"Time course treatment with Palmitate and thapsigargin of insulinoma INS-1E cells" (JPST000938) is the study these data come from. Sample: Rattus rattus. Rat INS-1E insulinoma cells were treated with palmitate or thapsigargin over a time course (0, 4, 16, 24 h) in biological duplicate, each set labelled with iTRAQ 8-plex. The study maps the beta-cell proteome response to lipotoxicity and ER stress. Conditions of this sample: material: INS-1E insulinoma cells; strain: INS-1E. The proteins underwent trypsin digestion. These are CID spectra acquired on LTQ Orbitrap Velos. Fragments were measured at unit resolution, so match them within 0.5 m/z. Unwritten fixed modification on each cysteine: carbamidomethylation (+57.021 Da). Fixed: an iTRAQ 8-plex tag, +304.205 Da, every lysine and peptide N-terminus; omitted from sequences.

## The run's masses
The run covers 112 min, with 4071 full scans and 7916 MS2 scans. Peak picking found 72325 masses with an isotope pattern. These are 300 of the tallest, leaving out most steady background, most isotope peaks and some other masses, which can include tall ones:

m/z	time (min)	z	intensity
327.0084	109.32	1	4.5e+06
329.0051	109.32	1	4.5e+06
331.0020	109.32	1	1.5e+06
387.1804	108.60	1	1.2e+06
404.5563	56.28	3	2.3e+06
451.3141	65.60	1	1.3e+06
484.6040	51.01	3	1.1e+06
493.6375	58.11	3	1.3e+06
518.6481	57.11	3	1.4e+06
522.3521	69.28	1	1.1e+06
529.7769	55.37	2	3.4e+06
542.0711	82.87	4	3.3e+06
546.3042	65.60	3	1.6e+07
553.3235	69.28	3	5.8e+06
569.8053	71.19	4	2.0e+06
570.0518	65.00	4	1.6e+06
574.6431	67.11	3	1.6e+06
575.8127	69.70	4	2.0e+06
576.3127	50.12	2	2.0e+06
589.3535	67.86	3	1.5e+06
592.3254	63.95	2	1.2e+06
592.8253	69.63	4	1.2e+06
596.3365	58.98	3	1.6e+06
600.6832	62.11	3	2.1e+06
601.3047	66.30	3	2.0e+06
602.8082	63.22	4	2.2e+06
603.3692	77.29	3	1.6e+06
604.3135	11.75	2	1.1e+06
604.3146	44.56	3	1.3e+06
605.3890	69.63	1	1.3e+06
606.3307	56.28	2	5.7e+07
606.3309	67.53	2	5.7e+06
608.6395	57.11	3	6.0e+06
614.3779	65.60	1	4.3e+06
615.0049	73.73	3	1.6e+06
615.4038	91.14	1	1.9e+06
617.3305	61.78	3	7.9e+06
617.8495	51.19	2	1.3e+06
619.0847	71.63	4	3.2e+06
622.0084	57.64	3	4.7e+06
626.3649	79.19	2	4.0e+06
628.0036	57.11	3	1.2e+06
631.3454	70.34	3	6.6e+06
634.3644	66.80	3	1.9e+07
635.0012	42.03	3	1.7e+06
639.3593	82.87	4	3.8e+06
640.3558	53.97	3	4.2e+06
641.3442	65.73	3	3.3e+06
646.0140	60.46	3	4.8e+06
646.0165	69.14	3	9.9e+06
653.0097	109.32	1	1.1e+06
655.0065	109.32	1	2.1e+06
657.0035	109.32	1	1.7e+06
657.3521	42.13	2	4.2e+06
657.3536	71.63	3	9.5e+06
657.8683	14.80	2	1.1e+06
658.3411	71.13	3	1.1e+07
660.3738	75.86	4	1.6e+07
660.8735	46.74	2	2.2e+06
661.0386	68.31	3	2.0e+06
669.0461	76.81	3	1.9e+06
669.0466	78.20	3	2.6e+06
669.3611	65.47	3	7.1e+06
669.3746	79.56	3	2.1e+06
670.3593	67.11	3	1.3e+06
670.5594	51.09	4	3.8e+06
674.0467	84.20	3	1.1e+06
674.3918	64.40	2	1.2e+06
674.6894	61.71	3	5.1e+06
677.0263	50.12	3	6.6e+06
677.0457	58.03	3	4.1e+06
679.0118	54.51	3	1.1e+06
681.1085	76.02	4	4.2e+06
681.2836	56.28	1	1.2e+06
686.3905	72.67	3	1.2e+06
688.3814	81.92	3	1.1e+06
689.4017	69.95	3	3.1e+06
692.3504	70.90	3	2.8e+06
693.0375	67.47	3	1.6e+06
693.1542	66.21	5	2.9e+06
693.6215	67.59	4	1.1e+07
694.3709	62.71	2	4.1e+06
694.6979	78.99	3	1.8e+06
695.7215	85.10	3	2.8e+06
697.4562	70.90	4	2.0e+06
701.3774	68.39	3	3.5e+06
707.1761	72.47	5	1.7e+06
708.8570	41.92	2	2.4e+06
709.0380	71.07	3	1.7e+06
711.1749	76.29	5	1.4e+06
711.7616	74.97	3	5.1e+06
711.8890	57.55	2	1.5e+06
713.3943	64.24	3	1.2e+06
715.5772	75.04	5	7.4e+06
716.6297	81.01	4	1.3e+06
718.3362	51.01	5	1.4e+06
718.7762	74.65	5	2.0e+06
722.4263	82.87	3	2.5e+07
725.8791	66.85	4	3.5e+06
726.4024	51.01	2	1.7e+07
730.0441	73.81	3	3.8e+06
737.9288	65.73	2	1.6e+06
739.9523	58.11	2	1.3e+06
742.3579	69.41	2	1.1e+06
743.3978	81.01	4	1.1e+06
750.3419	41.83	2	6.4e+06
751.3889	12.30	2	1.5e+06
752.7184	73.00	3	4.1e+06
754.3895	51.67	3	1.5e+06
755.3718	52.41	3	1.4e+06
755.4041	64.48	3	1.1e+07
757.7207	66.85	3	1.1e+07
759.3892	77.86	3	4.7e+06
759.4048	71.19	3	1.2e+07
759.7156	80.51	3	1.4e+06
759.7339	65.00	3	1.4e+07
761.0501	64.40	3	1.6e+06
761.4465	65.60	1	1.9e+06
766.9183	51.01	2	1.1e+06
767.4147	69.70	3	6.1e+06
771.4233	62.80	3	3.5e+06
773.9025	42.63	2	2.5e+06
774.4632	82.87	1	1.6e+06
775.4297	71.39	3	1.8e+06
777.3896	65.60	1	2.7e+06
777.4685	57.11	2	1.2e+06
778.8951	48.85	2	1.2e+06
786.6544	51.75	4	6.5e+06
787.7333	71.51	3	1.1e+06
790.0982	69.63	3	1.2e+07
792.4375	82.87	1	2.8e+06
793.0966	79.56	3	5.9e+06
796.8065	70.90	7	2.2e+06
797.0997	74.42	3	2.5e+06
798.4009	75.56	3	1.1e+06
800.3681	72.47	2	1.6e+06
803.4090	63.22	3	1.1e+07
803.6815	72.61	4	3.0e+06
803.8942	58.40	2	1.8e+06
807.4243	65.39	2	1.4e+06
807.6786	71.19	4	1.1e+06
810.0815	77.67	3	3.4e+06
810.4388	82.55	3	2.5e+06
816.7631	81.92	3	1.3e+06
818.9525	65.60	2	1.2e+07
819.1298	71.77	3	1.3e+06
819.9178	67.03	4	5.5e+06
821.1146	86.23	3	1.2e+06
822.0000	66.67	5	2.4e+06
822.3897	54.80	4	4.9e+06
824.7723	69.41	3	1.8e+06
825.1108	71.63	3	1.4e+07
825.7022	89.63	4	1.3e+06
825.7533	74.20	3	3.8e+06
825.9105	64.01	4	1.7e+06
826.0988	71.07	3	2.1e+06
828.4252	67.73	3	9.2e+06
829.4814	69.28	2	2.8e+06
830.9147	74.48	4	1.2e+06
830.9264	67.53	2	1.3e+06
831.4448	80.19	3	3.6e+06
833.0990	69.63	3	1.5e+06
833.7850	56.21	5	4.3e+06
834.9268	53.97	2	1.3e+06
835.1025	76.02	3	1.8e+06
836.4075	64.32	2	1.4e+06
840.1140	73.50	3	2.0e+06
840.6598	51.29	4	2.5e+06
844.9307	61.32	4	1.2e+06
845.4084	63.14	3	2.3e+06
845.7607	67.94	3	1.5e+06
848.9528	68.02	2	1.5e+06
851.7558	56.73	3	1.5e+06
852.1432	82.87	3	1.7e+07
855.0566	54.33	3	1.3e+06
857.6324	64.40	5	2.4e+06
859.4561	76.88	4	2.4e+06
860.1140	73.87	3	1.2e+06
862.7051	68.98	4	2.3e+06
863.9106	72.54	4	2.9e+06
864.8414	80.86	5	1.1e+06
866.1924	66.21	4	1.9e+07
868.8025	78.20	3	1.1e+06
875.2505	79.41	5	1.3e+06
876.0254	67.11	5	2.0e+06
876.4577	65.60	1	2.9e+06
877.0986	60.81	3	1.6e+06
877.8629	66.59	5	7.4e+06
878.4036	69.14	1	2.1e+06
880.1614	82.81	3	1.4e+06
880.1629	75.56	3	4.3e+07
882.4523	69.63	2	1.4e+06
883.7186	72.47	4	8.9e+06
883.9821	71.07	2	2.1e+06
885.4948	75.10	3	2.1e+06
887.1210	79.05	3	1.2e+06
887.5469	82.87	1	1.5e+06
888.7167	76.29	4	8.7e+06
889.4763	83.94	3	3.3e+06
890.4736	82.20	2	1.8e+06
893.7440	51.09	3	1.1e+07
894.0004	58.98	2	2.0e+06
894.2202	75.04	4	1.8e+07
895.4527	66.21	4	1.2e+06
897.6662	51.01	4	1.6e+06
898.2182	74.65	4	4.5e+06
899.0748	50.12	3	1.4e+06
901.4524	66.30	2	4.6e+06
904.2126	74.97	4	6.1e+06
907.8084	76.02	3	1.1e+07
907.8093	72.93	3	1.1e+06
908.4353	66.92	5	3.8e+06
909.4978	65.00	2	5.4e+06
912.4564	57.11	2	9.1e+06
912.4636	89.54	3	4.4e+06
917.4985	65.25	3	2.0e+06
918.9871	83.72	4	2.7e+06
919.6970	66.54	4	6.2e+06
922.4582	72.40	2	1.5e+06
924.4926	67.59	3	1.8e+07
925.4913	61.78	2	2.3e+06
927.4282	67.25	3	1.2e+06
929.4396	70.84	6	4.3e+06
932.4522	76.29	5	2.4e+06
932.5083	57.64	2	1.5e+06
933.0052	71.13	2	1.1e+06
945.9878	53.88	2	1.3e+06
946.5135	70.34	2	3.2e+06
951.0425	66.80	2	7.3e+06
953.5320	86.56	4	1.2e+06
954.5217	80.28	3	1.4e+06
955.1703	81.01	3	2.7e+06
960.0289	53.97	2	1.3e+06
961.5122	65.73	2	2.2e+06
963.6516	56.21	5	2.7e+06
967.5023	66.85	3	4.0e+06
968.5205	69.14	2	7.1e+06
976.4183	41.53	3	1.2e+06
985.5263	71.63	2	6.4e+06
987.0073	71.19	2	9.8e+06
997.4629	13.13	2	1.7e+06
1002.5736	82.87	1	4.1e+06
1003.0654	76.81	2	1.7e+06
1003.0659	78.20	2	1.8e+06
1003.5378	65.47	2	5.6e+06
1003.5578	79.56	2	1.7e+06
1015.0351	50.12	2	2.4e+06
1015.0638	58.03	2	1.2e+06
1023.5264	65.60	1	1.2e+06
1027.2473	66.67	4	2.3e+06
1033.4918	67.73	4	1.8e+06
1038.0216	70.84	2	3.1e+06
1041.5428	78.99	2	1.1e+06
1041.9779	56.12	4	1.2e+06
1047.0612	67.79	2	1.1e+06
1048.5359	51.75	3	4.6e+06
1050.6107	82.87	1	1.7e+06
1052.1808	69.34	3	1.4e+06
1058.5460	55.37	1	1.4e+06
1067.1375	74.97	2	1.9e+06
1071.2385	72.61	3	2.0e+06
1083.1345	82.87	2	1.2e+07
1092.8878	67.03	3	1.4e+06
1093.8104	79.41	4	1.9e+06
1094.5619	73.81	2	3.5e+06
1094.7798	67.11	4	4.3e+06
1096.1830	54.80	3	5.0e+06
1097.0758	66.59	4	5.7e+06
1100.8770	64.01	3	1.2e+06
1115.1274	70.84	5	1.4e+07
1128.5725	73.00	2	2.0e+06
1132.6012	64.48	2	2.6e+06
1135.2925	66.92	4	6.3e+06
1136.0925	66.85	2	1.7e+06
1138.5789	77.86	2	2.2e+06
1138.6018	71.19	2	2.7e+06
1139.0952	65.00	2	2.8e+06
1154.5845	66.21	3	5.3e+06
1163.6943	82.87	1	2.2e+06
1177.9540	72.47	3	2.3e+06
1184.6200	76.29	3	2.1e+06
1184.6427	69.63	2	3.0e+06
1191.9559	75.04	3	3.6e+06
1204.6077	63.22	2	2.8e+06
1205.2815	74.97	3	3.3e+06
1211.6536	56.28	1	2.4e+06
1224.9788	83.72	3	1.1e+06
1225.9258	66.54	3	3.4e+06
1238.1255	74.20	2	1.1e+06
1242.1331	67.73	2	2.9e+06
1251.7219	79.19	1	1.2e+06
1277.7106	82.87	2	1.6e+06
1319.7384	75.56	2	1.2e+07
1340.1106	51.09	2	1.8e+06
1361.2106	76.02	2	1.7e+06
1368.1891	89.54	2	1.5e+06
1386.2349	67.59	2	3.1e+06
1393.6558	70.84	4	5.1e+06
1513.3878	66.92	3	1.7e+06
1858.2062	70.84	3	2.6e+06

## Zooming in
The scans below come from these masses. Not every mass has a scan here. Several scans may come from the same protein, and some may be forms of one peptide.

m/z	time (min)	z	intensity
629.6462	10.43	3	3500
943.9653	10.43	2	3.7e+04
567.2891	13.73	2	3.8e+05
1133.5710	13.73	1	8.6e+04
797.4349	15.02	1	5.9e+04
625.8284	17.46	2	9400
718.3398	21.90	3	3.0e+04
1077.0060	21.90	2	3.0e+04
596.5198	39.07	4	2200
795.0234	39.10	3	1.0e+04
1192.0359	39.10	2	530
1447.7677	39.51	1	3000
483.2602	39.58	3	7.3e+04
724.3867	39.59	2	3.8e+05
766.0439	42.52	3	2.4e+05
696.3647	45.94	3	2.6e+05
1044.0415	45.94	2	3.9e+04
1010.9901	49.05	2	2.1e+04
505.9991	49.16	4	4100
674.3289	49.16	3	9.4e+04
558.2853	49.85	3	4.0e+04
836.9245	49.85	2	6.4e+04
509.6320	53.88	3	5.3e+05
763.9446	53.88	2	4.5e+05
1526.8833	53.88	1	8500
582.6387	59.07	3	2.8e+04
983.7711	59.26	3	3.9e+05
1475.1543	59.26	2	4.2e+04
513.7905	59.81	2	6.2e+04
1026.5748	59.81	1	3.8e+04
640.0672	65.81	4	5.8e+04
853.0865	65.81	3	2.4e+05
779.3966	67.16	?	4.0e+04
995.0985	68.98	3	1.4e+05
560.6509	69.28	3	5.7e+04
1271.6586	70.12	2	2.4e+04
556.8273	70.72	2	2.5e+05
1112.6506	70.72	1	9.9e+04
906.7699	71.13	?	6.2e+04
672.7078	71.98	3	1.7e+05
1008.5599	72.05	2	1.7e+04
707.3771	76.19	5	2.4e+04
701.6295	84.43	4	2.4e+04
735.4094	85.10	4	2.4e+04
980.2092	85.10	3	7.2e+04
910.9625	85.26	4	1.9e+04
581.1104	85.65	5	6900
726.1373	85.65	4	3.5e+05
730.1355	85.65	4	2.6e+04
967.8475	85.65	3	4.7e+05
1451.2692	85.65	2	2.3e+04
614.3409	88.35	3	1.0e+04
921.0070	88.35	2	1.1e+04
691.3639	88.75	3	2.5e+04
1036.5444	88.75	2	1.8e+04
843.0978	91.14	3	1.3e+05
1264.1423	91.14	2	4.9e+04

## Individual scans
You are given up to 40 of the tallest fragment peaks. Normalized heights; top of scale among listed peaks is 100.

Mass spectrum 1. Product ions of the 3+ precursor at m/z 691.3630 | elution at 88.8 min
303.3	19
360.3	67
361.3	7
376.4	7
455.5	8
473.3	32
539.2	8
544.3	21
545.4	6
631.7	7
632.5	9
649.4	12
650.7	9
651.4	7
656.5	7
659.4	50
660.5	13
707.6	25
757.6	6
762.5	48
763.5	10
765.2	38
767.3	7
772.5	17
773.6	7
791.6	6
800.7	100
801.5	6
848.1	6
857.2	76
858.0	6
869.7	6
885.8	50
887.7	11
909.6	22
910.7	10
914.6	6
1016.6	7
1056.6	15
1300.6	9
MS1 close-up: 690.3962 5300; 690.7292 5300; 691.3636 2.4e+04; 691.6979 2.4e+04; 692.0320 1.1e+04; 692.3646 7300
Assignment: ACLIFFDEIDAIGGAR (0.99)
What each peak is:
y3	303.3
y4	360.3
y4 13C	361.3
b1	376.4
b5^2 or y5-18	455.5
y5	473.3
y6	544.3
y6 13C	545.4
b3	649.4
b8^2	650.7
y7	659.4
y7 13C	660.5
b9^2	707.6
b4	762.5
b4 13C	763.5
b10^2	765.2
y8	772.5
y8 13C	773.6
b11-18^2	791.6
b11^2	800.7
b12-18^2	848.1
b12^2	857.2
b13^2	885.8
b5	909.6
b5 13C	910.7
y10	1016.6
b6	1056.6
b8	1300.6

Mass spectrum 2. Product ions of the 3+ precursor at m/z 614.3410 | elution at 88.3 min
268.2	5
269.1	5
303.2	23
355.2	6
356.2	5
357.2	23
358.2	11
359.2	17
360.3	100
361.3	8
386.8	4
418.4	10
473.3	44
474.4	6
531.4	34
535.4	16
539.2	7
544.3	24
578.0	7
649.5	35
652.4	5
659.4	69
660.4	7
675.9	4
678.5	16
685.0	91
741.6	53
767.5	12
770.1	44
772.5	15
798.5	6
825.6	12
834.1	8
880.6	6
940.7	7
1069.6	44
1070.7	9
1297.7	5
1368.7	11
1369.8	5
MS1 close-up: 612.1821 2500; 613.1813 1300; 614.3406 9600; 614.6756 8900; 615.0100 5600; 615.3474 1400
Against scan 1, the neutral mass is about 231.07 Da lighter. Recurring here: scan 1's y3, y4, y5, y6, y7 and y8. Moved by the same mass: that scan's b3 to 418.4 (b1 here), b4 to 531.4 (b2 here), b5 to 678.5 (b3 here), b6 to 825.6 (b4 here), b8 to 1069.6 (b6 here).
Assignment: LIFFDEIDAIGGAR (0.99)
What each peak is:
y3	303.2
y4	360.3
y4 13C	361.3
y8^2	386.8
b1	418.4
y5	473.3
y5 13C	474.4
b2	531.4
b6^2	535.4
y6	544.3
b8^2	649.5
y7	659.4
b9-18^2	675.9
b3	678.5
b9^2	685.0
b10^2	741.6
b11^2	770.1
y8	772.5
b12^2	798.5
b4	825.6
b13^2	834.1
b5	940.7
b6	1069.6
b6 13C	1070.7
b8	1297.7
b9	1368.7
b9 13C	1369.8

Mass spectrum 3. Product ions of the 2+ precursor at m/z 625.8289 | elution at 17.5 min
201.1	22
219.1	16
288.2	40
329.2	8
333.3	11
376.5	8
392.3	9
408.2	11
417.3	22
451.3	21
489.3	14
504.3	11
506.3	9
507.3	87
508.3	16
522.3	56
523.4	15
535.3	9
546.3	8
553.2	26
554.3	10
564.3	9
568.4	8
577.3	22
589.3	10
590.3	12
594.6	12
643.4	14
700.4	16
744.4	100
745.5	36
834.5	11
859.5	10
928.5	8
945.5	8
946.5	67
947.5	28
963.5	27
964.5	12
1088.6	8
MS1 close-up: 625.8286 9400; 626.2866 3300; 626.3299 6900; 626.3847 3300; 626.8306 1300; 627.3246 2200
Assignment: SDTPEELR (0.95)
What each peak is:
y2	288.2
b1	392.3
y3	417.3
b2-18	489.3
b2	507.3
b2 13C	508.3
y4	546.3
b3-18	590.3
y5	643.4
y6	744.4
y6 13C	745.5
b5	834.5
y7	859.5
b6-18	945.5
b6	963.5
b6 13C	964.5

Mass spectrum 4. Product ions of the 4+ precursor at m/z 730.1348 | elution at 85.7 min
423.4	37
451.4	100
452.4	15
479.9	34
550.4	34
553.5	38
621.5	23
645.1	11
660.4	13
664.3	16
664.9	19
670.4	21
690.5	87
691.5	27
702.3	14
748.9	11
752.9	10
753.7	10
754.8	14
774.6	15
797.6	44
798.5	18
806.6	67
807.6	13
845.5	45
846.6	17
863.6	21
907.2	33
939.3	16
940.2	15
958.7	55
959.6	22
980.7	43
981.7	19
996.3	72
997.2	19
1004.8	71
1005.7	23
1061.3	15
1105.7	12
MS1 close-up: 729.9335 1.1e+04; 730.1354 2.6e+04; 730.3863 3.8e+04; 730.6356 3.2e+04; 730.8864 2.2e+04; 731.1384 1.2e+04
Assignment: ELLNALFSNPM[Dioxidation]DDNLICAVK (0.60)
What each peak is:
y1	451.4
y1 13C	452.4
y2	550.4
y3	621.5
b3	660.4
y10-18^2	748.9
b4	774.6
y11^2	806.6
b5	845.5
b5 13C	846.6
y12^2	863.6
y13^2	907.2
b6	958.7
b6 13C	959.6
y14^2	980.7
b7	1105.7

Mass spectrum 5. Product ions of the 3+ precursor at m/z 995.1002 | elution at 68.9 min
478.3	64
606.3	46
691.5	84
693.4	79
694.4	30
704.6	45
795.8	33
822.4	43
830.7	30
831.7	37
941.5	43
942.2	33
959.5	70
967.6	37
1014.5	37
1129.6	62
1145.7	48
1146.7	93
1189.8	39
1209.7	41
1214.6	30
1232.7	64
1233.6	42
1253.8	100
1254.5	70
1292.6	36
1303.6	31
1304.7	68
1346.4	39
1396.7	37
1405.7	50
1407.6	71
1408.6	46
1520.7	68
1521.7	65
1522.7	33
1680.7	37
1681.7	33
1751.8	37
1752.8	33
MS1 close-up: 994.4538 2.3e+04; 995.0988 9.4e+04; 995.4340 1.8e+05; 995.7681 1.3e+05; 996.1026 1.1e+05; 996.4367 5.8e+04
Assignment: CLICYDYDLCASCYESGATTTR (0.99)
What each peak is:
y4	478.3
y6	606.3
b3	691.5
y7	693.4
y7 13C	694.4
y8	822.4
b5	1014.5
b6	1129.6
b16^2	1189.8
y11	1232.7
y11 13C	1233.6
b18^2	1253.8
b7	1292.6
y12	1303.6
b8	1407.6
b8 13C	1408.6
b9	1520.7
b9 13C	1521.7
b10	1680.7
b10 13C	1681.7
b11	1751.8
b11 13C	1752.8

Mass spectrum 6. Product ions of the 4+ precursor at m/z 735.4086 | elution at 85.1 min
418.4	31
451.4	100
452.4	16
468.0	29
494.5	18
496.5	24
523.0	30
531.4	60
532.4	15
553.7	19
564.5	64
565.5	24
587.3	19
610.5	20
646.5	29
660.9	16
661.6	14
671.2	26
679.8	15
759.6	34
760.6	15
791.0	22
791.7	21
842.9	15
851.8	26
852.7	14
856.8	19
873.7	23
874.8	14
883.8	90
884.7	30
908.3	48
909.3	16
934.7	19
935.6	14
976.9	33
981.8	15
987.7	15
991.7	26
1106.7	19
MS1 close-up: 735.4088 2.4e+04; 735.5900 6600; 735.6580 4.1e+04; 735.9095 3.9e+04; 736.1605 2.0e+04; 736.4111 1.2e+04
Assignment: LIDLNNGEGQIFTIDGPLCLK (0.99)
What each peak is:
b1	418.4
y1	451.4
y1 13C	452.4
y5^2	468.0
y6^2	496.5
b2	531.4
b2 13C	532.4
y2	564.5
y2 13C	565.5
y8^2	610.5
b3	646.5
b10^2	679.8
b4	759.6
b4 13C	760.6
y11^2	791.0
b13-18^2	851.8
b5	873.7
b5 13C	874.8
y13^2	883.8
b14-18^2	908.3
y5	934.7
y15^2	976.9
b6	987.7
y6	991.7
y7	1106.7

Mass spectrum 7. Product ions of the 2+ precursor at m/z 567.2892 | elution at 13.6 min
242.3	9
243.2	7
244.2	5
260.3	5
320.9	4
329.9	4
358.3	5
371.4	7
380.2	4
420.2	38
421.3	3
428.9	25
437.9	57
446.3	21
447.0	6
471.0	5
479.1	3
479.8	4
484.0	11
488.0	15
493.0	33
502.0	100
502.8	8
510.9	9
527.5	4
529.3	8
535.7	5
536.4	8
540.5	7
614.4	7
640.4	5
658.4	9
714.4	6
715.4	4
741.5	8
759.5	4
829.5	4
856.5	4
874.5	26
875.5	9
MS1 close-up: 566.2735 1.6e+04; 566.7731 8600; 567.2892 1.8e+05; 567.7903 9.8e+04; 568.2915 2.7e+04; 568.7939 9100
Assignment: DHTTDQL (0.95)
What each peak is:
y2-18	242.3
y2	260.3
b1	420.2
b1 13C	421.3
b5-18^2	428.9
b5^2	437.9
b6-18^2	493.0
b6^2	502.0
a2	529.3
b3-18	640.4
b3	658.4
y6	714.4
b4-18	741.5
b4	759.5
b5-18	856.5
b5	874.5
b5 13C	875.5

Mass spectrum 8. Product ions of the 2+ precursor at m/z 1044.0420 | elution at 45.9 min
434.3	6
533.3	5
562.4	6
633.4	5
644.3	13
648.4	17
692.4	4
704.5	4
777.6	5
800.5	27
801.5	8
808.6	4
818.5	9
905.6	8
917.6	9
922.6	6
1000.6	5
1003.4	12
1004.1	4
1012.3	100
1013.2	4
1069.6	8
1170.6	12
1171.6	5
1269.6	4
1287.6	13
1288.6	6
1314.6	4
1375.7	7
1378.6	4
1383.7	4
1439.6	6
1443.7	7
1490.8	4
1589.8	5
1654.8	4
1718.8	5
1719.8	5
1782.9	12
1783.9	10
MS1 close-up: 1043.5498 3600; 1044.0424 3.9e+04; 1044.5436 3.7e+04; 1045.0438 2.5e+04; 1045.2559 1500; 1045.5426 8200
Assignment: GAEAANVTGPDGVPVEGSR (0.90)
What each peak is:
b3	562.4
b4	633.4
y6	644.3
y14^2	692.4
b5	704.5
y8 or b6-18	800.5
b6	818.5
b7	917.6
b8-18	1000.6
y10	1012.3
y10 13C	1013.2
y11	1069.6
y12	1170.6
y12 13C	1171.6
b11	1287.6
b11 13C	1288.6
y14	1383.7
b13	1443.7
y17	1654.8

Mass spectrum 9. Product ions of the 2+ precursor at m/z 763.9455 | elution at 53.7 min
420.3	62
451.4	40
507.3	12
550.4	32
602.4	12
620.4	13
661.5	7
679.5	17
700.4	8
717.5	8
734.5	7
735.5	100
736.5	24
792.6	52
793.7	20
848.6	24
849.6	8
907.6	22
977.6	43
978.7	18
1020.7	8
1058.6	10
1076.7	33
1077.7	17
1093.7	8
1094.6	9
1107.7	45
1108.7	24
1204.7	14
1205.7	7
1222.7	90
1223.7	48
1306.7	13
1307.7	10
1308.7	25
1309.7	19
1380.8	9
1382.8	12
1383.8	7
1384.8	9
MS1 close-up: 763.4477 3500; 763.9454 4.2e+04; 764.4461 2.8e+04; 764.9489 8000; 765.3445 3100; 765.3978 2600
Assignment: DSLDIEVK (0.99)
What each peak is:
b1	420.3
y1	451.4
b2	507.3
y2	550.4
b3-18	602.4
b3	620.4
y3-18	661.5
y3	679.5
b4-18	717.5
b4	735.5
b4 13C	736.5
y4	792.6
y4 13C	793.7
b5	848.6
b5 13C	849.6
y5	907.6
b6	977.6
b6 13C	978.7
y6	1020.7
b7-18	1058.6
b7	1076.7
b7 13C	1077.7
y7	1107.7
y7 13C	1108.7

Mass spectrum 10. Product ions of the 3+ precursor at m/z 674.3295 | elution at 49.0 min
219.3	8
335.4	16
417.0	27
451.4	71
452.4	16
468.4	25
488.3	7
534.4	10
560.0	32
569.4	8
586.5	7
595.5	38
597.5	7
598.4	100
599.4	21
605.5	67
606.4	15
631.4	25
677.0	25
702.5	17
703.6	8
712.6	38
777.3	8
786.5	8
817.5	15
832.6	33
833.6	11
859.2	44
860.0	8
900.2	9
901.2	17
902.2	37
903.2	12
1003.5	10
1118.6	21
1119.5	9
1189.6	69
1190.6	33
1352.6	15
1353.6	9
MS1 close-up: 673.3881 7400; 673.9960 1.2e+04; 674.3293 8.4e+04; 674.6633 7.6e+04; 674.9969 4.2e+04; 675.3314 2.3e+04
Assignment: YYADGEDAYAM[Oxidation]K (0.99)
What each peak is:
y3^2	335.4
y4^2	417.0
y1	451.4
y1 13C	452.4
b1	468.4
b7^2	560.0
b8-18^2	586.5
b8^2	595.5
y2	598.4
y2 13C	599.4
b2	631.4
b9^2	677.0
b3	702.5
b3 13C	703.6
b10^2	712.6
b4	817.5
y4	832.6
y4 13C	833.6
b6	1003.5
b7	1118.6
b7 13C	1119.5
b8	1189.6
b8 13C	1190.6
b9	1352.6
b9 13C	1353.6

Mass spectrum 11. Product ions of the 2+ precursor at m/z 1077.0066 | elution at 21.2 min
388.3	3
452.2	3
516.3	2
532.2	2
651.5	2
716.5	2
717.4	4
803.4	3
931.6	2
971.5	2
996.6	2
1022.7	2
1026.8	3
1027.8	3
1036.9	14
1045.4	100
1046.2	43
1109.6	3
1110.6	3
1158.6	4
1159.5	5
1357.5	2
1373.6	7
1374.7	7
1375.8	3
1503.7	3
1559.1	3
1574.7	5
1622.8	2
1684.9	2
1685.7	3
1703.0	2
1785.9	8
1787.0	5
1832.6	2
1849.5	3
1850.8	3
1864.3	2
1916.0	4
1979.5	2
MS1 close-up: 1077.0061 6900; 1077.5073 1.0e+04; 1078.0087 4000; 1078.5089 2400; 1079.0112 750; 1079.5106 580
Assignment: M[Oxidation]QAESQNPTNAELEDR (0.90)
What each peak is:
b1	452.2
y4	532.2
b3	651.5
b7	1109.6
y10	1158.6
y12	1373.6
y12 13C	1374.7

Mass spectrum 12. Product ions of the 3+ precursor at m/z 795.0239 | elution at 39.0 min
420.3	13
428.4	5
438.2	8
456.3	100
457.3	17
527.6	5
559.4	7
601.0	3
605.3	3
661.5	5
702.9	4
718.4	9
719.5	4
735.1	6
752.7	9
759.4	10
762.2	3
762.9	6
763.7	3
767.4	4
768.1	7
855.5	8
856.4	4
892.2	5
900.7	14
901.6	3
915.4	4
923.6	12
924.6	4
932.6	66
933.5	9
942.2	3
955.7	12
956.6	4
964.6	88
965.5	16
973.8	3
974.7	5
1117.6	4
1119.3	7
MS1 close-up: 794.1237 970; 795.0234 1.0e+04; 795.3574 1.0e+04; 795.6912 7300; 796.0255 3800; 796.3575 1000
Assignment: DQGLHM[Oxidation]DFGM[Oxidation]ENTDPSPR (0.99)
What each peak is:
b1	420.3
b5^2	428.4
y4-18	438.2
y4	456.3
y4 13C	457.3
b7^2	559.4
b3	605.3
b9^2	661.5
b4	718.4
b4 13C	719.5
b10^2	735.1
b5	855.5
y8	915.4
b14-18^2	955.7
b14^2	964.6
b7	1117.6

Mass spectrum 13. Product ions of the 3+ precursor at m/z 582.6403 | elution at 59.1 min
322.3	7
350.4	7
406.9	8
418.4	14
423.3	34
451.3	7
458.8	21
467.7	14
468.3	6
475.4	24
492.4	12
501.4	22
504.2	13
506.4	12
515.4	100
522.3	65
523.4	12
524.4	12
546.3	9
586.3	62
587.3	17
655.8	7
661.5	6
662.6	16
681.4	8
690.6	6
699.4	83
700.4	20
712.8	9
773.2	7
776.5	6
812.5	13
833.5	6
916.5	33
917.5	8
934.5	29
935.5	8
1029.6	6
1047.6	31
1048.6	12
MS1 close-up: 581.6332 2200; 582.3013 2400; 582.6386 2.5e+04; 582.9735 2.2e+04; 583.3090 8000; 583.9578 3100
Assignment: IQDDGTLLYTM[Oxidation]R (0.99)
What each peak is:
y2	322.3
y5^2	350.4
y6^2	406.9
b1	418.4
y3	423.3
b6-18^2	458.8
b6^2	467.7
b7-18^2	515.4
b2	546.3
y4	586.3
y4 13C	587.3
y11-18^2	655.8
b3	661.5
b9^2	662.6
y5-18	681.4
y5	699.4
y5 13C	700.4
b10^2	712.8
b4	776.5
y6	812.5
b5	833.5
b6-18	916.5
b6-18 13C	917.5
b6	934.5
b6 13C	935.5
b7-18	1029.6
b7	1047.6
b7 13C	1048.6

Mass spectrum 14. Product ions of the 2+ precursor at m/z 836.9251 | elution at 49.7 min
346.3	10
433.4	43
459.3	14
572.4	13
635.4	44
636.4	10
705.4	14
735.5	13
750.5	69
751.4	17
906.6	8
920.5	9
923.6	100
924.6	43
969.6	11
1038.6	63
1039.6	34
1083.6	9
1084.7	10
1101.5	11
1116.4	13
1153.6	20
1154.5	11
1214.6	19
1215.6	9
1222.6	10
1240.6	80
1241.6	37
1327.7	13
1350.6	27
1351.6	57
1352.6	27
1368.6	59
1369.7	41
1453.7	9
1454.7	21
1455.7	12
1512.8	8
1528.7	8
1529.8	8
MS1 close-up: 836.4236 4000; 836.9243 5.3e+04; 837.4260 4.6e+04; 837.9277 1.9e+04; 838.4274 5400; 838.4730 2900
Assignment: QSDDTSYLLGNR (0.99)
What each peak is:
y3	346.3
b1	433.4
y4	459.3
y5	572.4
b3	635.4
b3 13C	636.4
y6	735.5
b4	750.5
b4 13C	751.4
b6-18	920.5
y8	923.6
y8 13C	924.6
y9	1038.6
y9 13C	1039.6
b7-18	1083.6
b7	1101.5
y10	1153.6
y10 13C	1154.5
b8	1214.6
b8 13C	1215.6
y11-18	1222.6
y11	1240.6
y11 13C	1241.6
b9	1327.7

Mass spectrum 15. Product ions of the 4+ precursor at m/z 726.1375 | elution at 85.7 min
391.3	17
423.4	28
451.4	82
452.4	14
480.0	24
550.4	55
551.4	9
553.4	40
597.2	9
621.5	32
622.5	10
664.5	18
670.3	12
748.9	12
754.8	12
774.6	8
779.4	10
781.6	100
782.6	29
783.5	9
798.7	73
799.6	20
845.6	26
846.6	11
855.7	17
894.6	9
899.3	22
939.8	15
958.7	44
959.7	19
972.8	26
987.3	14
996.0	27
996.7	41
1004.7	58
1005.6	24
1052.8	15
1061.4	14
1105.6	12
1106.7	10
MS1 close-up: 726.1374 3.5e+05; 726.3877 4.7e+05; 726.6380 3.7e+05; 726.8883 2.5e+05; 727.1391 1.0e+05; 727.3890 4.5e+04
Assignment: ELLNALFSNPM[Oxidation]DDNLICAVK (0.99)
What each peak is:
y4^2	391.3
y1	451.4
y1 13C	452.4
y2	550.4
y2 13C	551.4
b7^2	553.4
y3	621.5
y3 13C	622.5
b4	774.6
y4	781.6
y4 13C	782.6
y11^2	798.7
b5	845.6
b5 13C	846.6
y12^2	855.7
y5	894.6
y13^2	899.3
b6	958.7
b6 13C	959.7
y14^2	972.8
b15^2	1004.7
b16^2	1061.4
b7	1105.6
b7 13C	1106.7

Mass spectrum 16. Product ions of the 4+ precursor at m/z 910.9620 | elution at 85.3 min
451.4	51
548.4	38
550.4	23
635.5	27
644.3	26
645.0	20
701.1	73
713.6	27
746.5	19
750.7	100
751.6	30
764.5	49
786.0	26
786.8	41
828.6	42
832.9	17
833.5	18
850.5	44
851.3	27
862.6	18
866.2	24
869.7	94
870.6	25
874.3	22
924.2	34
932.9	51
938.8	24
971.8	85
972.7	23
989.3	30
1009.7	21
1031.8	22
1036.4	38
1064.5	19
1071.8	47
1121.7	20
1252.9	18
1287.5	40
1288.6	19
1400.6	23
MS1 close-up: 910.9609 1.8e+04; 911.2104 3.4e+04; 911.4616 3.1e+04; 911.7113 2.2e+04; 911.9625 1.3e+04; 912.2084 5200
Assignment: DVQNTFYDIVAEFGPM[Oxidation]EHTQAVDYVK (0.90)
What each peak is:
y1	451.4
y2	550.4
b9^2	701.1
y3	713.6
b10^2	750.7
y4	828.6
b5	862.6
y12^2	869.7
b13^2	924.2
y14^2	971.8
b6	1009.7
y15^2	1036.4
y16^2	1071.8
b8	1287.5
b8 13C	1288.6
b9	1400.6

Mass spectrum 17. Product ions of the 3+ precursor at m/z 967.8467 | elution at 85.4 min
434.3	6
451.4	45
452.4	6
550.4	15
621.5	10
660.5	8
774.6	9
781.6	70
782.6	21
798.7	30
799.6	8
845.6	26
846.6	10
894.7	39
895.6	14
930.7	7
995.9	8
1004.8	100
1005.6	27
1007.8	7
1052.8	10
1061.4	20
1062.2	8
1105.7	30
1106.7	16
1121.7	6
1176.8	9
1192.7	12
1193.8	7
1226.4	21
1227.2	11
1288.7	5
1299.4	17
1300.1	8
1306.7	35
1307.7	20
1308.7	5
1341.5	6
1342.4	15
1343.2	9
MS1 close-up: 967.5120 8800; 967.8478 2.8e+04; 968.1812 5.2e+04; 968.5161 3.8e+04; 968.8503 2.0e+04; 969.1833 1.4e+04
Same neutral mass as scan 15, in a different charge state and at about the same time. The peaks in common include scan 15's b15^2, b16^2, y1, y2, y3, y4, y5 and y11^2.
Assignment: ELLNALFSNPM[Oxidation]DDNLICAVK (0.99)
What each peak is:
b1	434.3
y1	451.4
y1 13C	452.4
y2	550.4
y3	621.5
b3	660.5
b4	774.6
y4	781.6
y4 13C	782.6
y11^2	798.7
b5	845.6
b5 13C	846.6
y5	894.7
y5 13C	895.6
a6	930.7
b15^2	1004.8
y6	1007.8
b16^2	1061.4
b7	1105.7
b7 13C	1106.7
b18^2	1176.8
b8	1192.7
b8 13C	1193.8
b19^2 or y19-17^2	1226.4
b9-18	1288.7
b9	1306.7
b9 13C	1307.7

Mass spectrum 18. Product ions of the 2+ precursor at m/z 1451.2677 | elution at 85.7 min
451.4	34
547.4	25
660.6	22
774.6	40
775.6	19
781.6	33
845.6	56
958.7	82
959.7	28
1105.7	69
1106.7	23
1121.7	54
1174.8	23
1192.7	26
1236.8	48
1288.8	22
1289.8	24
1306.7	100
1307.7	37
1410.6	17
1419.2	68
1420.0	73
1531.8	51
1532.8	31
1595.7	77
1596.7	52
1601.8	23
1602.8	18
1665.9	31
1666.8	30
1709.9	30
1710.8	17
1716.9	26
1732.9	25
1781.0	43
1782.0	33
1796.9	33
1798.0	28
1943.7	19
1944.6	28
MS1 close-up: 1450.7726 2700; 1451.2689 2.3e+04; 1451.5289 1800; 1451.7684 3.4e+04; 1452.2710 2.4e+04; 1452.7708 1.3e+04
The same neutral mass as scan 15, in a different charge state and at about the same time. Shared peaks include that scan's b4, b5, b6, b7, y1 and y4.
Assignment: ELLNALFSNPM[Oxidation]DDNLICAVK (0.99)
What each peak is:
y1	451.4
b2	547.4
b3	660.6
b4	774.6
b4 13C	775.6
y4	781.6
b5	845.6
b6	958.7
b6 13C	959.7
b7	1105.7
b7 13C	1106.7
y7	1121.7
b8-18	1174.8
b8	1192.7
y8	1236.8
b9-18	1288.8
b9-17	1289.8
b9	1306.7
b9 13C	1307.7
y11	1595.7
y11 13C	1596.7
b12	1665.9
b12 13C	1666.8
y12	1709.9
y12 13C	1710.8
b13	1781.0
b13 13C	1782.0
y13	1796.9
y13 13C	1798.0

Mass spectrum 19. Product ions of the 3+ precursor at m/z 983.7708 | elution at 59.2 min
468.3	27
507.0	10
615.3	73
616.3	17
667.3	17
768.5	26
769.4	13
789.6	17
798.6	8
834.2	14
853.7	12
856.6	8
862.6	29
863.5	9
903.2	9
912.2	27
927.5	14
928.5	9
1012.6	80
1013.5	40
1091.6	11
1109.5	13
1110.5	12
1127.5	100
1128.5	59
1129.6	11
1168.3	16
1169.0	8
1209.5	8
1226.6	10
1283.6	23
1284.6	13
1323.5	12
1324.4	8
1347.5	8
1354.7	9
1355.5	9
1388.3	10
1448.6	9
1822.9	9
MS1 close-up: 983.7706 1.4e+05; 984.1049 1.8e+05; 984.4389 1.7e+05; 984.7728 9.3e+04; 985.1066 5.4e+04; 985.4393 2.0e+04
Assignment: YMPGSAGM[Dioxidation]DTTM[Oxidation]AGVDPFTGNSAYR (0.20); or YM[Dioxidation]PGSAGMDTTM[Oxidation]AGVDPFTGNSAYR (0.10); or YM[Dioxidation]P[Oxidation]GSAGMDTTMAGVDPFTGNSAYR (0.10)
These differ only in where the modification sits.
What each peak is under the best match:
b1	468.3
y9^2	507.0
y6	667.3
y7	768.5
y7 13C	769.4
b12-18^2	789.6
b12^2	798.6
b13^2	834.2
b14-18^2	853.7
b14^2	862.6
b15-18^2	903.2
b15^2	912.2
y9	1012.6
y9 13C	1013.5
b18^2	1091.6
y10-18	1109.5
y10	1127.5
y10 13C	1128.5
y11-17	1209.5
y11	1226.6
y12	1283.6
y12 13C	1284.6
b10	1347.5
y13	1354.7
y13 13C	1355.5
b24^2	1388.3
b11	1448.6
b15	1822.9

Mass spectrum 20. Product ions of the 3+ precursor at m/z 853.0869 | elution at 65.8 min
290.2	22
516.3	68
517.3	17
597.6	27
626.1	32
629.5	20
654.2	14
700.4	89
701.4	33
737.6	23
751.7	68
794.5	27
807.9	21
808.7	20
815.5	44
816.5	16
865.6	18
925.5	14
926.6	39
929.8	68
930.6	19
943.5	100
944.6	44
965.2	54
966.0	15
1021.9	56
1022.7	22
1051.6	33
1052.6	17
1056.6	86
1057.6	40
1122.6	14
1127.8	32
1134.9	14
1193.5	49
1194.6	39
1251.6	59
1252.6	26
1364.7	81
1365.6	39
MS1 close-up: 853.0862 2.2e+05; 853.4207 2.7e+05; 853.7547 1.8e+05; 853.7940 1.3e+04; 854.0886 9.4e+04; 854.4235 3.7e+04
Assignment: SICEAGEAELHIQDALPEDR (0.99)
What each peak is:
y2	290.2
y4	516.3
y4 13C	517.3
y10^2	597.6
y5	629.5
y11^2	654.2
y6	700.4
y6 13C	701.4
b11^2	751.7
b4	794.5
b12^2	807.9
y7	815.5
y7 13C	816.5
b5	865.6
y8-18	925.5
b14^2	929.8
y8	943.5
y8 13C	944.6
b15^2	965.2
b16^2	1021.9
b7	1051.6
b7 13C	1052.6
y9	1056.6
y9 13C	1057.6
b8	1122.6
b18^2	1134.9
y10	1193.5
y10 13C	1194.6
b9	1251.6
b9 13C	1252.6
b10	1364.7
b10 13C	1365.6

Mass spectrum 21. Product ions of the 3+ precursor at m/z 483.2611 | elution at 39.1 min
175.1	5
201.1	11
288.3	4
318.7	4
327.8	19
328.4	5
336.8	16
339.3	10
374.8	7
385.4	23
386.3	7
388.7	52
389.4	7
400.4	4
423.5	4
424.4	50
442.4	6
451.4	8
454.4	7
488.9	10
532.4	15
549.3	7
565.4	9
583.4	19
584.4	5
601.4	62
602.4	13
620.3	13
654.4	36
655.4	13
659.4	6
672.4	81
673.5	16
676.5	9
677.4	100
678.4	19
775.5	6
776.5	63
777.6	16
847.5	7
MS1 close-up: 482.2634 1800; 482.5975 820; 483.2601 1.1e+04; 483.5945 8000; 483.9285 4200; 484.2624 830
Assignment: EDAGVAESPLR (0.99)
What each peak is:
y1	175.1
y2	288.3
y6-18^2	327.8
y6^2	336.8
b4^2	339.3
y3	385.4
b5^2	388.7
b6^2	424.4
y4-18	454.4
b7^2	488.9
b8^2	532.4
b2	549.3
y5-18	583.4
y5-18 13C	584.4
y5	601.4
b3	620.3
b4-18	659.4
y6	672.4
y6 13C	673.5
b4	677.4
b4 13C	678.4
b5	776.5
b5 13C	777.6
b6	847.5

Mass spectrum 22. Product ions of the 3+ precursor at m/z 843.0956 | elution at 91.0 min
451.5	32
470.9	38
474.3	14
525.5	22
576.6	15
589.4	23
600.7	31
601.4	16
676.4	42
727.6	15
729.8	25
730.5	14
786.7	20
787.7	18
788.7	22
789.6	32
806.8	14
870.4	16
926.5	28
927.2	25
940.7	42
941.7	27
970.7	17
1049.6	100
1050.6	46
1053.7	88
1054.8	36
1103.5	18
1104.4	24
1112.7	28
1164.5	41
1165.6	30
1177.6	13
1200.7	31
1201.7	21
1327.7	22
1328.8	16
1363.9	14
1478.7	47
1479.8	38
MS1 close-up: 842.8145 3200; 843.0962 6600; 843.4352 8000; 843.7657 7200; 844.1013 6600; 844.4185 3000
Assignment: AFGFNVLFYDPYLSDGIER (0.99)
What each peak is:
b6^2	470.9
y4	474.3
y9^2	525.5
y5	589.4
y6	676.4
b4	727.6
b11^2	788.7
y7	789.6
b12^2	870.4
b13^2	926.5
b6	940.7
b6 13C	941.7
y9	1049.6
y9 13C	1050.6
b7	1053.7
b7 13C	1054.8
b17^2	1112.7
y10	1164.5
y10 13C	1165.6
b18^2	1177.6
b8	1200.7
b8 13C	1201.7
y11	1327.7
y11 13C	1328.8
b9	1363.9
b10	1478.7
b10 13C	1479.8

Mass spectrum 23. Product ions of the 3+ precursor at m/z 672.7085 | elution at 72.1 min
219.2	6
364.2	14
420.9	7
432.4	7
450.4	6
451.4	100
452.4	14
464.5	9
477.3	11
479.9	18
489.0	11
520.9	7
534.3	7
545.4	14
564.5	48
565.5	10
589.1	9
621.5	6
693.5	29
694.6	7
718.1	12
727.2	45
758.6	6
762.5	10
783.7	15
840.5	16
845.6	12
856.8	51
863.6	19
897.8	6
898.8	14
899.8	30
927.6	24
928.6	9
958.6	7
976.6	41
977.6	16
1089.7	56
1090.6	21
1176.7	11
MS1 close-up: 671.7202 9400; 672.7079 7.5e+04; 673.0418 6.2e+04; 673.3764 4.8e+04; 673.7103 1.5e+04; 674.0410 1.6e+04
Assignment: NDLDTLLSM[Oxidation]EIK (0.99)
What each peak is:
y4^2	420.9
b5^2	432.4
y1	451.4
y1 13C	452.4
y5^2	464.5
b6-18^2	479.9
b6^2	489.0
y6^2	520.9
b2	534.3
b7^2	545.4
y2	564.5
y2 13C	565.5
b8^2	589.1
y3	693.5
y3 13C	694.6
b10-18^2	718.1
b10^2	727.2
b4	762.5
b11^2	783.7
y4	840.5
b5-18	845.6
b5	863.6
y5	927.6
y5 13C	928.6
b6-18	958.6
b6	976.6
b6 13C	977.6
b7	1089.7
b7 13C	1090.6
b8	1176.7

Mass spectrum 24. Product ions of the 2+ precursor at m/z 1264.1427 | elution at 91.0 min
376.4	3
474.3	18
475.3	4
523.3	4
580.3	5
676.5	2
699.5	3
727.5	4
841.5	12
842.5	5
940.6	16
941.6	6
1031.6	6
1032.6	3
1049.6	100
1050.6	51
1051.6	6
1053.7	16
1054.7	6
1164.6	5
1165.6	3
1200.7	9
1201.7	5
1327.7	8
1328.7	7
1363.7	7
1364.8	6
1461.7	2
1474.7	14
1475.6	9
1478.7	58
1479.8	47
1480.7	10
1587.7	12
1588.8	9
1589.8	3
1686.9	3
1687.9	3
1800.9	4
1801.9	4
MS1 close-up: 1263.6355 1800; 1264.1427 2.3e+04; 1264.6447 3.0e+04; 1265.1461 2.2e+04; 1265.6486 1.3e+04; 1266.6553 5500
Same neutral mass as scan 22, at another charge and at about the same time. The peaks in common include scan 22's b8, b9, b10, y4, y6, y9, y10 and y11.
Assignment: AFGFNVLFYDPYLSDGIER (0.99)
What each peak is:
b1	376.4
y4	474.3
y4 13C	475.3
b2	523.3
b3	580.3
y6	676.5
a4	699.5
b4	727.5
b5	841.5
b5 13C	842.5
b6	940.6
b6 13C	941.6
y9-18	1031.6
y9-18 13C	1032.6
y9	1049.6
y9 13C	1050.6
b7	1053.7
b7 13C	1054.7
y10	1164.6
y10 13C	1165.6
b8	1200.7
b8 13C	1201.7
y11	1327.7
y11 13C	1328.7
b9	1363.7
b9 13C	1364.8
b10-17	1461.7
y12	1474.7
y12 13C	1475.6
b10	1478.7
b10 13C	1479.8
y13	1587.7
y13 13C	1588.8
y14	1686.9
y14 13C	1687.9
y15	1800.9
y15 13C	1801.9

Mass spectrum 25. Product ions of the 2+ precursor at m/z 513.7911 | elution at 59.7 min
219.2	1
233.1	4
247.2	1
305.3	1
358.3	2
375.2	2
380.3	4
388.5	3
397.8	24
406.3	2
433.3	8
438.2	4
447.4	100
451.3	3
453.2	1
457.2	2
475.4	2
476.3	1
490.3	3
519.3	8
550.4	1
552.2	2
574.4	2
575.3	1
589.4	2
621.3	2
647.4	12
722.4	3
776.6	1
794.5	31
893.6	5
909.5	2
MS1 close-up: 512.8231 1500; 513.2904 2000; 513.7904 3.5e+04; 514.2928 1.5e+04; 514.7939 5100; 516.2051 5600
Assignment: GIVGYDV (0.95)
What each peak is:
y2	233.1
a2	447.4
b2	475.4
y6-18	647.4
b5	794.5
b6	909.5

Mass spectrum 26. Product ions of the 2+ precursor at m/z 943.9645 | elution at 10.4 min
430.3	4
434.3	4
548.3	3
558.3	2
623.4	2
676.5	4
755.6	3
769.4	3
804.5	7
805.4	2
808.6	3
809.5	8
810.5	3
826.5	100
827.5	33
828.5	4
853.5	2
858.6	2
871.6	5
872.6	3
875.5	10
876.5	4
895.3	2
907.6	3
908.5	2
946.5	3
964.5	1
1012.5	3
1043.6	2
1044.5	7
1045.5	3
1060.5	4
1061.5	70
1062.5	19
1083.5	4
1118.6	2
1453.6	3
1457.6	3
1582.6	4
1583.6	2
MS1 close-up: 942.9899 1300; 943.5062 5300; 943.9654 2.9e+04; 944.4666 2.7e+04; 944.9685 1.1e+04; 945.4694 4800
Assignment: ENQQAAN[Deamidated]GPNQPSAR (0.99)
What each peak is:
y4	430.3
b1	434.3
b2	548.3
y5	558.3
b3	676.5
y7	769.4
b4	804.5
b4 13C	805.4
y8-18	808.6
y8-17	809.5
y8-17 13C	810.5
y8	826.5
y8 13C	827.5
b5	875.5
b5 13C	876.5
b6	946.5
y10	1012.5
b7-18	1043.6
b7-17	1044.5
b7-17 13C	1045.5
b7	1061.5
b7 13C	1062.5
y11	1083.5
b8	1118.6
y14	1453.6
b11	1457.6

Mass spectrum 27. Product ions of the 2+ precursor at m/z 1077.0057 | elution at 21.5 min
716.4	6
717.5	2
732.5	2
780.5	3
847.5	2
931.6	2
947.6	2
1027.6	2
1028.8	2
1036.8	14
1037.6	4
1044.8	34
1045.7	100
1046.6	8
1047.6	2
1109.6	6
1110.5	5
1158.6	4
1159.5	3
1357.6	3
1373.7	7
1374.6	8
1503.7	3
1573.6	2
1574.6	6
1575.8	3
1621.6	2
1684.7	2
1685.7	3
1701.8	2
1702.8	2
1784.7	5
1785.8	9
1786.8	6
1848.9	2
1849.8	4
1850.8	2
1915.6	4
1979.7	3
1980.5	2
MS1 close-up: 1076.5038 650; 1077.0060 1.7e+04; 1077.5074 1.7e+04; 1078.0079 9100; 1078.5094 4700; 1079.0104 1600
Same precursor as scan 11 and at about the same time. Shared peaks include that scan's b7, y10 and y12.
Assignment: M[Oxidation]QAESQNPTNAELEDR (0.99)
What each peak is:
y6	732.5
b4	780.5
y8	947.6
y9-17	1027.6
y9-17 13C	1028.8
y9	1044.8
b7	1109.6
b7 13C	1110.5
y10	1158.6
y10 13C	1159.5
y12	1373.7
y15	1701.8
y15 13C	1702.8

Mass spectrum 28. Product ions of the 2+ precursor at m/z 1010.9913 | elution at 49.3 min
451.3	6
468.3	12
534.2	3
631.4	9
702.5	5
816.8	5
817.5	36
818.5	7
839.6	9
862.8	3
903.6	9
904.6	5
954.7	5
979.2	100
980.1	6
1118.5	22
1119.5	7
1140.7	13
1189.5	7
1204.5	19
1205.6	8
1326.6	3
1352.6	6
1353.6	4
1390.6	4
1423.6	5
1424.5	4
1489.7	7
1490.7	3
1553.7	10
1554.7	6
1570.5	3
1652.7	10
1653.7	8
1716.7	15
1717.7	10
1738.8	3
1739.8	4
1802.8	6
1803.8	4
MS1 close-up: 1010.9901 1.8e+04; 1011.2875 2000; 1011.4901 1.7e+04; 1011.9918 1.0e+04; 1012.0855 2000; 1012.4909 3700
Same neutral mass as scan 10, in a different charge state and at about the same time. The peaks in common include scan 10's b1, b2, b3, b4, b7, b8, b9 and y1.
Assignment: YYADGEDAYAM[Oxidation]K (0.99)
What each peak is:
y1	451.3
b1	468.3
b2	631.4
b3	702.5
b4	817.5
b4 13C	818.5
y5	903.6
y5 13C	904.6
b7	1118.5
b7 13C	1119.5
b8	1189.5
y8	1204.5
y8 13C	1205.6
b9	1352.6
b9 13C	1353.6
y10	1390.6
b10	1423.6
b10 13C	1424.5
y11	1553.7
y11 13C	1554.7
b11	1570.5

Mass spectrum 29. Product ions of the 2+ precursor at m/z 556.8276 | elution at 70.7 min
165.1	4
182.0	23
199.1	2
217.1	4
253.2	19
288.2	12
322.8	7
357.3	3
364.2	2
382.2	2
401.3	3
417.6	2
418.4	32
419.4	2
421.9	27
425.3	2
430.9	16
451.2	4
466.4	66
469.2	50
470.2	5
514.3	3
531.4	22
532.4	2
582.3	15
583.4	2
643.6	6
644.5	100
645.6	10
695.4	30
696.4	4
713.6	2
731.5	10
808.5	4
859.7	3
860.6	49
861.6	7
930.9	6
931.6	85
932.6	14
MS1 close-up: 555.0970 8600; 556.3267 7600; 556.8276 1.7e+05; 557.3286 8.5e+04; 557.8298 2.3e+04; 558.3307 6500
Assignment: ILISEAY (0.99)
What each peak is:
y1-17	165.1
y1	182.0
y2	253.2
y3-18	364.2
y3	382.2
b1	418.4
b1 13C	419.4
y4-18	451.2
y4	469.2
y4 13C	470.2
b2	531.4
b2 13C	532.4
y5	582.3
y5 13C	583.4
b3	644.5
b3 13C	645.6
y6	695.4
y6 13C	696.4
b4-18	713.6
b4	731.5
b5	860.6
b5 13C	861.6
b6	931.6
b6 13C	932.6

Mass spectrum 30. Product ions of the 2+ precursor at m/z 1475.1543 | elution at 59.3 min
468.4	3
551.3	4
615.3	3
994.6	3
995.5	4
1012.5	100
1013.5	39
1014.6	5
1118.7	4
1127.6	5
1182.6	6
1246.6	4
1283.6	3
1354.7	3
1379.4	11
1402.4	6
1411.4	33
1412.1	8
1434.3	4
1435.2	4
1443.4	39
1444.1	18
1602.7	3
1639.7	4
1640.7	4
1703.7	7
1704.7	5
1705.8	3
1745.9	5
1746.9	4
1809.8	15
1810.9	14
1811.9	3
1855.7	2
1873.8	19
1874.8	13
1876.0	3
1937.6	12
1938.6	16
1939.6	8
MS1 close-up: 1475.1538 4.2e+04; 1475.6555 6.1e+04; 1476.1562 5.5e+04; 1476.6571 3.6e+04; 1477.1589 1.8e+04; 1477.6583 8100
Assignment: YMPGSAGM[Dioxidation]DTTM[Oxidation]AGVDPFTGNSAYR (0.20); or YM[Dioxidation]PGSAGMDTTM[Oxidation]AGVDPFTGNSAYR (0.15)
These differ only in where the modification sits.
What each peak is under the best match:
b1	468.4
y9-18	994.6
y9-17	995.5
y9	1012.5
y9 13C	1013.5
y22-18^2	1118.7
y10	1127.6
b9	1246.6
y12	1283.6
y13	1354.7
y15	1602.7
y16	1703.7
y16 13C	1704.7
b16	1937.6
b16 13C	1938.6

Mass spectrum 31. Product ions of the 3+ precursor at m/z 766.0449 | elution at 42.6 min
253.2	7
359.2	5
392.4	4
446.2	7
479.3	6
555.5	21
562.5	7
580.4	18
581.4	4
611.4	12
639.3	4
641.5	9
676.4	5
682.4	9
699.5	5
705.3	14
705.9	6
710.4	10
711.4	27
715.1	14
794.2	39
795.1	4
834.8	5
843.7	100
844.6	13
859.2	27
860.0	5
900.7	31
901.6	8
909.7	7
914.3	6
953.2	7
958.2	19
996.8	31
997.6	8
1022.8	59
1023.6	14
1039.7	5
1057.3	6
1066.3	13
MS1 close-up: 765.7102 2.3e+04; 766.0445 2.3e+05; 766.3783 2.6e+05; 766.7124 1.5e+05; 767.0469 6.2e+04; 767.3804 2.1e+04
Assignment: SSTPKGDM[Oxidation]SAVNDESF (0.99)
What each peak is:
y2	253.2
b1	392.4
b5^2	555.5
b3-18	562.5
b3	580.4
b3 13C	581.4
y5	611.4
b7^2	641.5
b8-18^2	705.9
y6	710.4
b8^2	715.1
b10^2	794.2
b11^2	843.7
y13^2	859.2
b12^2	900.7
y14^2	909.7
y15^2	953.2
b13^2	958.2
b14^2	1022.8
b15-18^2	1057.3
b15^2	1066.3

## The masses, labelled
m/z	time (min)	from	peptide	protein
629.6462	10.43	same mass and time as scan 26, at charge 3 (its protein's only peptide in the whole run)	ENQQAAN[Deamidated]GPNQPSAR	Ybx3 (rests on one peptide)
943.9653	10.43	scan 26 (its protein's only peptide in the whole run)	ENQQAAN[Deamidated]GPNQPSAR	Ybx3 (rests on one peptide)
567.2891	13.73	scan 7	DHTTDQL	Ctbp1
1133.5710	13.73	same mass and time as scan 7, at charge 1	DHTTDQL	Ctbp1
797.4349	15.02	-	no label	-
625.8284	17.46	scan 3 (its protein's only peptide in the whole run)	SDTPEELR	Hltf (rests on one peptide)
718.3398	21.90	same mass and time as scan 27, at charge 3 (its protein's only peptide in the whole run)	M[Oxidation]QAESQNPTNAELEDR	Tnks1bp1 (rests on one peptide)
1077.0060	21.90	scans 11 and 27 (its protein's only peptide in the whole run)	M[Oxidation]QAESQNPTNAELEDR	Tnks1bp1 (rests on one peptide)
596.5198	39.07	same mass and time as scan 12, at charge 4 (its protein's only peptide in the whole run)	DQGLHM[Oxidation]DFGM[Oxidation]ENTDPSPR	Smcr8 (rests on one peptide)
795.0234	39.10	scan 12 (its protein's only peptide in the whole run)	DQGLHM[Oxidation]DFGM[Oxidation]ENTDPSPR	Smcr8 (rests on one peptide)
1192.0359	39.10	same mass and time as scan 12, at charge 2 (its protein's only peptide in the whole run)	DQGLHM[Oxidation]DFGM[Oxidation]ENTDPSPR	Smcr8 (rests on one peptide)
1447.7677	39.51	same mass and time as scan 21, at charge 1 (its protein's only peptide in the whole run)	EDAGVAESPLR	Nup88 (rests on one peptide)
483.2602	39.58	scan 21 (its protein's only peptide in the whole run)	EDAGVAESPLR	Nup88 (rests on one peptide)
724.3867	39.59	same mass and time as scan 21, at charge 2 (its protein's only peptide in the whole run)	EDAGVAESPLR	Nup88 (rests on one peptide)
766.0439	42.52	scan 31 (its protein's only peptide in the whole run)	SSTPKGDM[Oxidation]SAVNDESF	RING1 and YY1 binding protein (A0ABK0M3Z6) (rests on one peptide)
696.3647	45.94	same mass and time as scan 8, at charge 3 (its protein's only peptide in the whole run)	GAEAANVTGPDGVPVEGSR	Ybx3 (rests on one peptide)
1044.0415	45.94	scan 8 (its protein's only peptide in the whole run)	GAEAANVTGPDGVPVEGSR	Ybx3 (rests on one peptide)
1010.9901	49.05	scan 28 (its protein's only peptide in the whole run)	YYADGEDAYAM[Oxidation]K	Txnl4a (rests on one peptide)
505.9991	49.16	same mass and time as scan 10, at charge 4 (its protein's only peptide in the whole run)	YYADGEDAYAM[Oxidation]K	Txnl4a (rests on one peptide)
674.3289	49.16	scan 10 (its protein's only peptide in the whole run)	YYADGEDAYAM[Oxidation]K	Txnl4a (rests on one peptide)
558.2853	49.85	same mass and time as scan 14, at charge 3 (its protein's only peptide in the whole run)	QSDDTSYLLGNR	Stra6l (rests on one peptide)
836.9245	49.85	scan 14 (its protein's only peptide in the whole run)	QSDDTSYLLGNR	Stra6l (rests on one peptide)
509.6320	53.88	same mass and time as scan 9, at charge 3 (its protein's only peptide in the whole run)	DSLDIEVK	Sh3gl1 (rests on one peptide)
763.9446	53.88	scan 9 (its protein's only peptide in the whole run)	DSLDIEVK	Sh3gl1 (rests on one peptide)
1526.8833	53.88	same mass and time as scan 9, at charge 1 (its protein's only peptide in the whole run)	DSLDIEVK	Sh3gl1 (rests on one peptide)
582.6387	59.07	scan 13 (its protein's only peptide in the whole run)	IQDDGTLLYTM[Oxidation]R	Gabra2 (rests on one peptide)
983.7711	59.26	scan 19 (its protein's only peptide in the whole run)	YMPGSAGM[Dioxidation]DTTM[Oxidation]AGVDPFTGNSAYR (only a guess)	Plaa, if the peptide is right (rests on one peptide)
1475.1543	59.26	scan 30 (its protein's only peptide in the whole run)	YMPGSAGM[Dioxidation]DTTM[Oxidation]AGVDPFTGNSAYR (only a guess)	Plaa, if the peptide is right (rests on one peptide)
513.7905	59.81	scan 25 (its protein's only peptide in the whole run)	GIVGYDV	Atp5mg (rests on one peptide)
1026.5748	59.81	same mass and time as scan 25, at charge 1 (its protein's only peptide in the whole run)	GIVGYDV	Atp5mg (rests on one peptide)
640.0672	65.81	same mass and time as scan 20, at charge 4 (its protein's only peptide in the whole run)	SICEAGEAELHIQDALPEDR	Mylk (rests on one peptide)
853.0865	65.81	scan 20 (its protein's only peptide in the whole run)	SICEAGEAELHIQDALPEDR	Mylk (rests on one peptide)
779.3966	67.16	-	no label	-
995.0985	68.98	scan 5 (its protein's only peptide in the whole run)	CLICYDYDLCASCYESGATTTR	Kcmf1 (rests on one peptide)
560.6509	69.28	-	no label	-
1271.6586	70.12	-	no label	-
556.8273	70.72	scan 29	ILISEAY	Afg3l2
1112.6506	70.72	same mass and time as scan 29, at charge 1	ILISEAY	Afg3l2
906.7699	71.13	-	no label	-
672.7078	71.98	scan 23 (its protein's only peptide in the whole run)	NDLDTLLSM[Oxidation]EIK	Elmo1 (rests on one peptide)
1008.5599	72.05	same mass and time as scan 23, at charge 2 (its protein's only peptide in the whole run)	NDLDTLLSM[Oxidation]EIK	Elmo1 (rests on one peptide)
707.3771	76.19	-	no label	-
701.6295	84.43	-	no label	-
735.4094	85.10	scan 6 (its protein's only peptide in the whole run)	LIDLNNGEGQIFTIDGPLCLK	Ints14 (rests on one peptide)
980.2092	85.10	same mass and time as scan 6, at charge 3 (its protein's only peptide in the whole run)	LIDLNNGEGQIFTIDGPLCLK	Ints14 (rests on one peptide)
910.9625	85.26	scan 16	DVQNTFYDIVAEFGPM[Oxidation]EHTQAVDYVK	Por
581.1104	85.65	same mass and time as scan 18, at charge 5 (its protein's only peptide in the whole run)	ELLNALFSNPM[Oxidation]DDNLICAVK	Paip1 (rests on one peptide)
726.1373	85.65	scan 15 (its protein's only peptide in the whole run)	ELLNALFSNPM[Oxidation]DDNLICAVK	Paip1 (rests on one peptide)
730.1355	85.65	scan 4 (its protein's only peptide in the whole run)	ELLNALFSNPM[Dioxidation]DDNLICAVK (uncertain)	Paip1, if the peptide is right (rests on one peptide)
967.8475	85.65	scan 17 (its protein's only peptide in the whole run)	ELLNALFSNPM[Oxidation]DDNLICAVK	Paip1 (rests on one peptide)
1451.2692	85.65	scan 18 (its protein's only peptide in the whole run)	ELLNALFSNPM[Oxidation]DDNLICAVK	Paip1 (rests on one peptide)
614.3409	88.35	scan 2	LIFFDEIDAIGGAR	Psmc2
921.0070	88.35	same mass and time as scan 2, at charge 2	LIFFDEIDAIGGAR	Psmc2
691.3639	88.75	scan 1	ACLIFFDEIDAIGGAR	Psmc2
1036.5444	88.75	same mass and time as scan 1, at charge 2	ACLIFFDEIDAIGGAR	Psmc2
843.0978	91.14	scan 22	AFGFNVLFYDPYLSDGIER	Ctbp1
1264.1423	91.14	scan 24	AFGFNVLFYDPYLSDGIER	Ctbp1

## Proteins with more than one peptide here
- Scans 1 and 2: 2 peptides of 26S proteasome regulatory subunit 7 (Psmc2, Q63347, Rattus norvegicus). These scans cover residues 269-284 of its 433 residues.
- Scans 7, 22 and 24: 2 peptides of C-terminal-binding protein 1 (Ctbp1, Q9Z2F5, Rattus norvegicus). These scans cover residues 184-202 and 424-430 of its 430 residues.
- Scans 8 and 26: 2 peptides of Y-box-binding protein 3 (Ybx3, Q62764, Rattus norvegicus). These scans cover residues 143-161 and 301-315 of its 361 residues.